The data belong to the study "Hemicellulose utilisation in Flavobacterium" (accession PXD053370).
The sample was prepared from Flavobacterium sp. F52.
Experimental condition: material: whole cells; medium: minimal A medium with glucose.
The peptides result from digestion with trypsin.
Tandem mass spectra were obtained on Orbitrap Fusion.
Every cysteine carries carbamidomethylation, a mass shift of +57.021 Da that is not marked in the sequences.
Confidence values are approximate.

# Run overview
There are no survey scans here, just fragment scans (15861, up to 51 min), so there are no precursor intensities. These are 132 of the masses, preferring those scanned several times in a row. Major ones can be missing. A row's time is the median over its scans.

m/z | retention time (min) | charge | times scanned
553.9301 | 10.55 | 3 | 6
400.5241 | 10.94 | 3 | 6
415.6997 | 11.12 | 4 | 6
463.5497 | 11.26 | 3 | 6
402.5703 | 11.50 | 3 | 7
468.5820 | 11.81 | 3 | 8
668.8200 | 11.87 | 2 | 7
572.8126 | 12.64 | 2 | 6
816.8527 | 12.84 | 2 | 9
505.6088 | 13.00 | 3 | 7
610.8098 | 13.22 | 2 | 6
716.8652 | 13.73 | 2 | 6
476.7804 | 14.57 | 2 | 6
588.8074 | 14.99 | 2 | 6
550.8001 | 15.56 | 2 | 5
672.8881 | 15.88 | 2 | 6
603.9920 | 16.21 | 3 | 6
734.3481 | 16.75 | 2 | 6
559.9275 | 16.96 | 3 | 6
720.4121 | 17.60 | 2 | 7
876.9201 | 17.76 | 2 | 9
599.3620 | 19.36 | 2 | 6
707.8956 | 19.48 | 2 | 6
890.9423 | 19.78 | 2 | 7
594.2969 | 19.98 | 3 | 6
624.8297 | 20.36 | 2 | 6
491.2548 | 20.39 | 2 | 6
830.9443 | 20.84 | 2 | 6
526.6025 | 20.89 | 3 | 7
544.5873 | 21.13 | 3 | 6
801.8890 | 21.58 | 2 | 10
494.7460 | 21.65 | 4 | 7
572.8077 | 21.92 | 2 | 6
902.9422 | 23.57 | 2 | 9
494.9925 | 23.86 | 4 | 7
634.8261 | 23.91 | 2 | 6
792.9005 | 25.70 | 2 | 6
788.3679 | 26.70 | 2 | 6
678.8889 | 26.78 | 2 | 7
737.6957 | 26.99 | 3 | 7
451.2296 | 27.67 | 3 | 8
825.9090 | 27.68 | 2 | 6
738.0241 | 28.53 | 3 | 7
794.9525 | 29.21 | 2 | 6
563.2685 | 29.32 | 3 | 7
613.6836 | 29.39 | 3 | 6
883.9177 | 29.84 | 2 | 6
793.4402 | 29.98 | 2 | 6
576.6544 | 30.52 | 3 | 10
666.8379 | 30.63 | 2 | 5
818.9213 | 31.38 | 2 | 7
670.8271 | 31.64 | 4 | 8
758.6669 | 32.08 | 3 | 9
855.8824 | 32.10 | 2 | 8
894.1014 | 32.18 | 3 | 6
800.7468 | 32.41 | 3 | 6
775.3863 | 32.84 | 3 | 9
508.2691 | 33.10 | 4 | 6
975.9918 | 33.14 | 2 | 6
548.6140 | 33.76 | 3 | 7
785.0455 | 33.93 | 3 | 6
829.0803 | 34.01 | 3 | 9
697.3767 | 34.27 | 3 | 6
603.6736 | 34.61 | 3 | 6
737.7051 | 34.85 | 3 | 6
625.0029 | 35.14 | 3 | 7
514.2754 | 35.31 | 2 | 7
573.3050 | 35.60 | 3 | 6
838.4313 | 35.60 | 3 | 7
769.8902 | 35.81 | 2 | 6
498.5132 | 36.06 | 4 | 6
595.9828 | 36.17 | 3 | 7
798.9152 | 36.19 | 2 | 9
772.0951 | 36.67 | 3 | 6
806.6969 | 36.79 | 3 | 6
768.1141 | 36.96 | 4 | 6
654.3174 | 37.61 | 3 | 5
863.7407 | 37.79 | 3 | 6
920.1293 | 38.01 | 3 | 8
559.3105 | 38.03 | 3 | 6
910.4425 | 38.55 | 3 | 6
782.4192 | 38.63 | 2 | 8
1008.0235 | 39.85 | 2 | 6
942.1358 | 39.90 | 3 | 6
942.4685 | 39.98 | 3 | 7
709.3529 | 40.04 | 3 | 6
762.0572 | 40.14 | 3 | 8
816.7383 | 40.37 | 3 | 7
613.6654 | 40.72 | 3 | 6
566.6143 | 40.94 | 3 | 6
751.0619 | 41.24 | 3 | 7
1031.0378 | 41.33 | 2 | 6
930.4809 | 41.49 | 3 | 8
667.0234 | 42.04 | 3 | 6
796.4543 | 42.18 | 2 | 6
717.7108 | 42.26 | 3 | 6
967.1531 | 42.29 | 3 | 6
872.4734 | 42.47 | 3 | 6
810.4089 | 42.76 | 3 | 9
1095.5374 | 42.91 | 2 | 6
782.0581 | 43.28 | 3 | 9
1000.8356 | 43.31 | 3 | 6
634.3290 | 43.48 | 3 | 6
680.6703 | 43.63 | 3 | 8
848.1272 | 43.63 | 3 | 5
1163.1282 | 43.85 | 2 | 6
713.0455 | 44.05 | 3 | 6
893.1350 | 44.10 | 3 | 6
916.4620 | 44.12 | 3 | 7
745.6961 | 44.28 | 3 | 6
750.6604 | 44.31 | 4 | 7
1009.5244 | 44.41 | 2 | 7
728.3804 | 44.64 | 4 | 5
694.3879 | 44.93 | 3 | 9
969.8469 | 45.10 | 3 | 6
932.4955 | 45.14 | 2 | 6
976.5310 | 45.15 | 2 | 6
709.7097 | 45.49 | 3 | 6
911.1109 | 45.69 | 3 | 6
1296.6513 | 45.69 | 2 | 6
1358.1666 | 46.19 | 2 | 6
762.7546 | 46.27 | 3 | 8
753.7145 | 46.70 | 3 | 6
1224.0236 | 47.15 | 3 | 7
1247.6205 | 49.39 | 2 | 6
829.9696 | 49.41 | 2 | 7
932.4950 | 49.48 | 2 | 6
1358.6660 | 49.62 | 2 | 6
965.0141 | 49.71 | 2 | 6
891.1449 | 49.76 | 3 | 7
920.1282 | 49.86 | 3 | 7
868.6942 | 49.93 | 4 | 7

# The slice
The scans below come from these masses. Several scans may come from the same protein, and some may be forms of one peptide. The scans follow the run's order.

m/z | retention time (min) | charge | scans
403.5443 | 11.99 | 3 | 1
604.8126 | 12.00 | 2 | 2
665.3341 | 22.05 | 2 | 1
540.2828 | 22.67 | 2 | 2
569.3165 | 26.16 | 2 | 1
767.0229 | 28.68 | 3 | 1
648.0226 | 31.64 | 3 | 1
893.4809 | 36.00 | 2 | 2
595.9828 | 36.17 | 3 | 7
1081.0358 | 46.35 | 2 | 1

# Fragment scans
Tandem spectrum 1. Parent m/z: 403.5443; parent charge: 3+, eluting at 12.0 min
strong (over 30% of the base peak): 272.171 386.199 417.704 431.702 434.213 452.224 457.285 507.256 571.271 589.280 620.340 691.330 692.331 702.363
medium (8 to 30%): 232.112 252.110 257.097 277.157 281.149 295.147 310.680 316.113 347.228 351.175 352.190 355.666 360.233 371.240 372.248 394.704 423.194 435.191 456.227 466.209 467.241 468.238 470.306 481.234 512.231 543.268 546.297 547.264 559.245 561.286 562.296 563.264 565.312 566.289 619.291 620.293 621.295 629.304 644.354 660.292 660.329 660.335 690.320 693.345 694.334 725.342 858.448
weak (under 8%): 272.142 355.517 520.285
Peak annotations: [(347.228, "y3 +VTK"), (507.256, "y4 +C"), (620.340, "y5 +L"), (310.680, "y5^2+"), (858.448, "y7 +TH"), (252.110, "b2 +HN"), (351.175, "b3 +V"), (452.224, "b4 +T"), (589.280, "b5 +H"), (295.147, "b5^2+"), (702.363, "b6 +L"), (431.702, "b7^2+ +C"), (481.234, "b8^2+ +V"), (434.213, "b4-18"), (435.191, "b4-17"), (571.271, "b5-18"), (423.194, "b7-17^2+"), (561.286, "a5")]
Top candidate: HNVTHLCVTK (secure, 99%)

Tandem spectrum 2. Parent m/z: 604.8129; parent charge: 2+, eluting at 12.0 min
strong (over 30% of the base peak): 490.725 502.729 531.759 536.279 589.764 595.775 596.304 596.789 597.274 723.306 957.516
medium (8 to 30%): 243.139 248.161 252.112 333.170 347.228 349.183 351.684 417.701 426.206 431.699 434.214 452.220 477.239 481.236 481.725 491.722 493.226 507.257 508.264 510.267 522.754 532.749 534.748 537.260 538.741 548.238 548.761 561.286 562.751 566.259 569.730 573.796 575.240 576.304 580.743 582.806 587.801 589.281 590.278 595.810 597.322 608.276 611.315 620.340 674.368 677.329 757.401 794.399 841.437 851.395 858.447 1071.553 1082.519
Same neutral mass as scan 1, at another charge and at about the same time. The peaks in common include scan 1's b4, b5, b7^2+, b8^2+, y3, y4, y5 and y7.
Peak annotations: [(248.161, "y2 +TK"), (347.228, "y3 +V"), (507.257, "y4 +C"), (620.340, "y5 +L"), (757.401, "y6 +H"), (858.447, "y7 +T"), (957.516, "y8 +V"), (1071.553, "y9 +N"), (536.279, "y9^2+"), (252.112, "b2 +HN"), (452.220, "b4 +VT"), (589.281, "b5 +H"), (351.684, "b6^2+ +L"), (431.699, "b7^2+ +C"), (481.236, "b8^2+ +V"), (531.759, "b9^2+ +T"), (333.170, "b3-18"), (434.214, "b4-18"), (522.754, "b9-18^2+"), (561.286, "a5"), (595.810, "parent-18^2+"), (596.304, "parent-17^2+")]
Top candidate: HNVTHLCVTK (secure, 99%)
Likely interfering peptide: LDEKDMQSSR/2 at m/z 604.78, with y3 349.183, y4 477.239, y5 608.276, y6 723.306, y7 851.395

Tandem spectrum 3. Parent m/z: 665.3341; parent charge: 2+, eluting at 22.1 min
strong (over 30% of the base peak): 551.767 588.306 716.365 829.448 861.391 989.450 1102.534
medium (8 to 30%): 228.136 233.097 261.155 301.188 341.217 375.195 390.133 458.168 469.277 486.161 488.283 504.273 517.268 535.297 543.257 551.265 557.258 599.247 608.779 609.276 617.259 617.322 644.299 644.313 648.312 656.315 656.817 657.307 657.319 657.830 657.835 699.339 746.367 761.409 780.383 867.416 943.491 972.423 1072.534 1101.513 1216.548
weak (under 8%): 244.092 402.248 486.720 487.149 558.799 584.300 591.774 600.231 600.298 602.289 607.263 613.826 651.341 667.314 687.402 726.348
Peak annotations: [(261.155, "y2 +NK"), (375.195, "y3 +N"), (488.283, "y4 +L"), (617.322, "y5 +E"), (746.367, "y6 +E"), (861.391, "y7 +D"), (989.450, "y8 +Q"), (1102.534, "y9 +I"), (551.767, "y9^2+"), (228.136, "b2 +LN"), (341.217, "b3 +I"), (469.277, "b4 +Q"), (584.300, "b5 +D"), (600.298, "y5-17"), (972.423, "y8-17"), (486.720, "y8-17^2+"), (543.257, "y9-17^2+"), (656.817, "parent-17^2+"), (657.319, "parent-17^2+ iso1")]
Top candidate: LNIQDEELNNK (secure, 99%)

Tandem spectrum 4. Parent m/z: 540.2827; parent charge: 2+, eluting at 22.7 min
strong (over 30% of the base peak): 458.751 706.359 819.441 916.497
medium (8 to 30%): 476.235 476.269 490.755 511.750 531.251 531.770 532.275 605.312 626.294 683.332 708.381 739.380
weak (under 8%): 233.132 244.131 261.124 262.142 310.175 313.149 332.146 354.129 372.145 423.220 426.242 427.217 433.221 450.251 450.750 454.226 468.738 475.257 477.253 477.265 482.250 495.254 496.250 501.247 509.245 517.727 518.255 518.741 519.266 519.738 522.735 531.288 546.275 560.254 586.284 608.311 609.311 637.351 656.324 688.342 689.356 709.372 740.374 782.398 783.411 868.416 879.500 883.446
Peak annotations: [(262.142, "y2 +DK"), (476.269, "y4 +TI"), (605.312, "y5 +E"), (706.359, "y6 +T"), (819.441, "y7 +I"), (916.497, "y8 +P"), (458.751, "y8^2+"), (261.124, "b2 +YP"), (475.257, "b4 +IT"), (244.131, "y2-18"), (688.342, "y6-18"), (586.284, "b5-18"), (531.770, "parent-17^2+"), (332.146, "internal-TET"), (532.275, "parent-17^2+ iso1")]
Top candidate: YPITETIDK (secure, 99%)

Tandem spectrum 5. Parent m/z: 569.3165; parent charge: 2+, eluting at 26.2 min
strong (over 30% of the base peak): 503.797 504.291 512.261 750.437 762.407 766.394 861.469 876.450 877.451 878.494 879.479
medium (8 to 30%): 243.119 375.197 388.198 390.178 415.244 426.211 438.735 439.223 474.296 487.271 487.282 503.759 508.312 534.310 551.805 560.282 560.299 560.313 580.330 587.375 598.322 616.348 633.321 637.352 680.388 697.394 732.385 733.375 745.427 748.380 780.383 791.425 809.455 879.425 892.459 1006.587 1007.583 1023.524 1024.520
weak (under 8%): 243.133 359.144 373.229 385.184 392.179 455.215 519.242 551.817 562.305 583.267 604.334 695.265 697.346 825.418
Peak annotations: [(474.296, "y4"), (587.375, "y5 +L"), (750.437, "y6 +Y"), (878.494, "y7 +Q"), (1006.587, "y8 +K"), (503.797, "y8^2+"), (388.198, "b3 +MKQ"), (892.459, "b7"), (861.469, "y7-17"), (243.119, "b2-17"), (560.313, "parent-18^2+"), (392.179, "internal-YLD")]
Top candidate: MKQYLDLVK (secure, 99%)

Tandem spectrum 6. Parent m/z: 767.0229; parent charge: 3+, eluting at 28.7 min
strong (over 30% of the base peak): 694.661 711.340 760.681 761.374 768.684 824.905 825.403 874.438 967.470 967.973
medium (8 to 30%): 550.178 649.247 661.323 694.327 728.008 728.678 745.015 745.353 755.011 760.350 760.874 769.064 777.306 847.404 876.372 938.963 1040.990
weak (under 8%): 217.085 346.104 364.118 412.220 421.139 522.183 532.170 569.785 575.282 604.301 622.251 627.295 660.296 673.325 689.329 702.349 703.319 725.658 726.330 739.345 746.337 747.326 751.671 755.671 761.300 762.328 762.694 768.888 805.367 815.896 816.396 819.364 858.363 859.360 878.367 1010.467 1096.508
Peak annotations: none made
Top candidate: no confident match
A peptide near this m/z would explain some peaks: DTM[+15.9949]GEVQVPADKYWGAQTER/3 at m/z 766.35, with b3 364.118, b4 421.139, b5 550.178, y5 604.301, b6 649.247, y6 661.323, b7 777.306, y7 847.404, b8 876.372, y8 1010.467

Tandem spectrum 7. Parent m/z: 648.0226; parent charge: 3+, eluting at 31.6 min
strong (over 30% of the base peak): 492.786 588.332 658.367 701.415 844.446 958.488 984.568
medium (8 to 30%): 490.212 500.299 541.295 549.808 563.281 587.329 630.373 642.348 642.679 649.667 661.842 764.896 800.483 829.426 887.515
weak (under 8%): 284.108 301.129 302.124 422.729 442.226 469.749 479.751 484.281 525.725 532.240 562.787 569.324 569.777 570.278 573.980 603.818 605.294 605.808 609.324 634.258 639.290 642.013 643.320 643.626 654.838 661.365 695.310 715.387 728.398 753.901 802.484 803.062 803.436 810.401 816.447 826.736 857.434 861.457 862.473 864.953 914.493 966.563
Peak annotations: [(588.332, "y5"), (701.415, "y6 +L"), (800.483, "y7 +V"), (887.515, "y8 +S"), (984.568, "y9 +P"), (492.786, "y9^2+"), (549.808, "y10^2+ +N"), (500.299, "b4"), (587.329, "b5 +S"), (658.367, "b6 +A"), (844.446, "b7 +W"), (422.729, "b7^2+"), (958.488, "b8 +N"), (479.751, "b8^2+"), (966.563, "y9-18"), (541.295, "y10-17^2+"), (569.324, "b5-18"), (562.787, "b10-18^2+"), (563.281, "b10-17^2+"), (630.373, "a6"), (816.447, "a7"), (642.013, "parent-18^3+"), (642.348, "parent-17^3+"), (301.129, "internal-WN"), (442.226, "internal-PDTK"), (609.324, "internal-PSVLPD")]
Top candidate: RMLVSAWNPSVLPDTKK (uncertain, 50%) / RMIVSAWNPSVLPDTKK (uncertain, 50%)
The sequence fits with Ile and with Leu.

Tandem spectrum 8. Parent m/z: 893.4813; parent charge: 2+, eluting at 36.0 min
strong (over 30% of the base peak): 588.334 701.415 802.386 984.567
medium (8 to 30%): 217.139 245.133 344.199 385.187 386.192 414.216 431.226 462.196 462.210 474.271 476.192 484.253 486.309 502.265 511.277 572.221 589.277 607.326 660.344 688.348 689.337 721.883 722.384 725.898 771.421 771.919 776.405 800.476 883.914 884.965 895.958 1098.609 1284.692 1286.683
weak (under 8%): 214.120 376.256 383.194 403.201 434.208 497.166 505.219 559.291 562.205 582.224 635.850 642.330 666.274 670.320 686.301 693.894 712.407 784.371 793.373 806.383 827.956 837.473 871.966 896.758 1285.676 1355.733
Peak annotations: [(376.256, "y3 +TKK"), (588.334, "y5 +PD"), (701.415, "y6 +L"), (800.476, "y7 +V"), (984.567, "y9 +PS"), (1098.609, "y10 +N"), (1284.692, "y11 +W"), (1355.733, "y12 +A"), (721.883, "y13^2+ +S"), (771.421, "y14^2+ +V"), (827.956, "y15^2+ +L"), (245.133, "b2 +ML"), (344.199, "b3 +V"), (431.226, "b4 +S"), (502.265, "b5 +A"), (688.348, "b6 +W"), (802.386, "b7 +N"), (484.253, "b5-18"), (784.371, "b7-18"), (217.139, "a2"), (474.271, "a5"), (884.965, "parent-17^2+"), (771.919, "y14^2+ iso1")]
Top candidate: MLVSAWNPSVLPDTKK (uncertain, 50%) / MIVSAWNPSVLPDTKK (uncertain, 50%)
The sequence fits with Ile and with Leu.

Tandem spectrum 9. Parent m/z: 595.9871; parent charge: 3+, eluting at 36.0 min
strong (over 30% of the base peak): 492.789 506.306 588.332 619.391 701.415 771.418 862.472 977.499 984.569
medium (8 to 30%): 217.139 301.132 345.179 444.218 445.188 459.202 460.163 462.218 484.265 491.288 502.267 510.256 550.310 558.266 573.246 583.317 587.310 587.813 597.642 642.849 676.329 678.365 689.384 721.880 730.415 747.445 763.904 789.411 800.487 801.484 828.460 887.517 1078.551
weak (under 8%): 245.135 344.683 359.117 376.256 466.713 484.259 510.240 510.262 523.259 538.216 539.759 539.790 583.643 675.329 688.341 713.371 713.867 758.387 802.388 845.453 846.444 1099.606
Peak annotations: [(376.256, "y3 +TKK"), (491.288, "y4 +D"), (588.332, "y5 +P"), (701.415, "y6 +L"), (800.487, "y7 +V"), (887.517, "y8 +S"), (984.569, "y9 +P"), (492.789, "y9^2+"), (642.849, "y11^2+ +WN"), (678.365, "y12^2+ +A"), (721.880, "y13^2+ +S"), (771.418, "y14^2+ +V"), (245.135, "b2 +ML"), (502.267, "b5 +VSA"), (688.341, "b6 +W"), (802.388, "b7 +N"), (713.371, "y13-17^2+"), (484.259, "b5-18"), (217.139, "a2"), (345.179, "internal-DTK"), (713.867, "y13-17^2+ iso1"), (801.484, "y7 iso1")]
Top candidate: MLVSAWNPSVLPDTKK (uncertain, 50%) / MIVSAWNPSVLPDTKK (uncertain, 50%)
The sequence fits with Ile and with Leu.
Likely interfering peptide: LTDDQIFALR/2 at m/z 596.32, with b4 445.188, y4 506.306, b5 573.246, y5 619.391, y6 747.445, y7 862.472, y8 977.499, y9 1078.551

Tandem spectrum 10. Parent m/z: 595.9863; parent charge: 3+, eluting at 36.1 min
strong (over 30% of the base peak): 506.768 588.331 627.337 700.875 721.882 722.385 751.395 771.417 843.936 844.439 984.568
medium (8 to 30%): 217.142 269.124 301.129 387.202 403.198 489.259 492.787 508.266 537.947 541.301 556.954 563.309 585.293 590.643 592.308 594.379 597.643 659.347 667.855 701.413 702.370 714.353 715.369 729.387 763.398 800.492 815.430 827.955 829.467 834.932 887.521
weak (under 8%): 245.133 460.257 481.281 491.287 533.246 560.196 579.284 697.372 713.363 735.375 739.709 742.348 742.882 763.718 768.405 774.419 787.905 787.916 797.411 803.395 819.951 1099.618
Peak annotations: [(491.287, "y4"), (588.331, "y5 +P"), (701.413, "y6 +L"), (800.492, "y7 +V"), (887.521, "y8 +S"), (984.568, "y9 +P"), (492.787, "y9^2+"), (721.882, "y13^2+"), (771.417, "y14^2+ +V"), (827.955, "y15^2+ +L"), (245.133, "b2 +ML"), (541.301, "y10-17^2+"), (713.363, "y13-17^2+"), (722.385, "y13^2+ iso1")]
Top candidate: MLVSAWNPSVLPDTKK (uncertain, 50%) / MIVSAWNPSVLPDTKK (uncertain, 50%)
The sequence fits with Ile and with Leu.

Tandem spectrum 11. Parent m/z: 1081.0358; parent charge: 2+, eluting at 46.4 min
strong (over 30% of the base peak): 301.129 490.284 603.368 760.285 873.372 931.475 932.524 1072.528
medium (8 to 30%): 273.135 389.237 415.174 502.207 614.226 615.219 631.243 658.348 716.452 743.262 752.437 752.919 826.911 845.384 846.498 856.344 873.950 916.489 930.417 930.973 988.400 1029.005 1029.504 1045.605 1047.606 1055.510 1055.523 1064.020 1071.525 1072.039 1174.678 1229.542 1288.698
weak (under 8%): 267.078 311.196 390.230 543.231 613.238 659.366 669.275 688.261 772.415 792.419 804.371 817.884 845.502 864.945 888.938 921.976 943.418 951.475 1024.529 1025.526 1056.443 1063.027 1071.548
Peak annotations: [(389.237, "y3 +ELK"), (490.284, "y4 +T"), (603.368, "y5 +I"), (716.452, "y6 +L"), (845.502, "y7 +E"), (932.524, "y8 +S"), (1045.605, "y9 +I"), (1288.698, "y11 +DQ"), (873.950, "y15^2+"), (930.973, "y16^2+ +N"), (301.129, "b2 +NW"), (415.174, "b3 +N"), (502.207, "b4 +S"), (631.243, "b5 +E"), (760.285, "b6 +E"), (873.372, "b7 +I"), (988.400, "b8 +D"), (1229.542, "b10 +QI"), (864.945, "y15-18^2+"), (921.976, "y16-18^2+"), (613.238, "b5-18"), (614.226, "b5-17"), (743.262, "b6-17"), (856.344, "b7-17"), (273.135, "a2"), (1072.039, "parent-18^2+"), (1072.528, "parent-17^2+")]
Top candidate: NWNSEEIDQISELITELK (secure, 99%)

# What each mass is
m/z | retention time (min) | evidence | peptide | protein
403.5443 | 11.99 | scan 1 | HNVTHLCVTK | Putative signal-transduction protein containing cAMP-binding and CBS domain-containing protein (A0A444VYF7)
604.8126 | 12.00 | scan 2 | HNVTHLCVTK | Putative signal-transduction protein containing cAMP-binding and CBS domain-containing protein (A0A444VYF7)
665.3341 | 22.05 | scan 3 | LNIQDEELNNK | Uridine phosphorylase (A0A444VYV0)
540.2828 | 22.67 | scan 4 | YPITETIDK | Putative signal-transduction protein containing cAMP-binding and CBS domain-containing protein (A0A444VYF7)
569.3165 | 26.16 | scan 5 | MKQYLDLVK | thyA2
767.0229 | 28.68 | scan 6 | unknown | -
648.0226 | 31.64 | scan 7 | RMLVSAWNPSVLPDTKK (I or L uncertain) | thyA2
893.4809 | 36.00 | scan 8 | MLVSAWNPSVLPDTKK (I or L uncertain) | thyA2
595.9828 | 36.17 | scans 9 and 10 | MLVSAWNPSVLPDTKK (I or L uncertain) | thyA2
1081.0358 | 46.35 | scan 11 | NWNSEEIDQISELITELK | thyA2

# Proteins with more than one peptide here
- Scans 1, 2 and 4: 2 peptides of Putative signal-transduction protein containing cAMP-binding and CBS domain-containing protein (NU08_2237, A0A444VYF7, Flavobacterium anhuiense). These scans cover residues 227-235 and 260-269 of its 638 residues.
- Scans 5, 7, 8, 9, 10 and 11: 4 peptides of Thymidylate synthase (thyA2, A0AAC9CY41, Flavobacterium anhuiense). These scans cover residues 1-9, 100-117 and 124-140 of its 283 residues.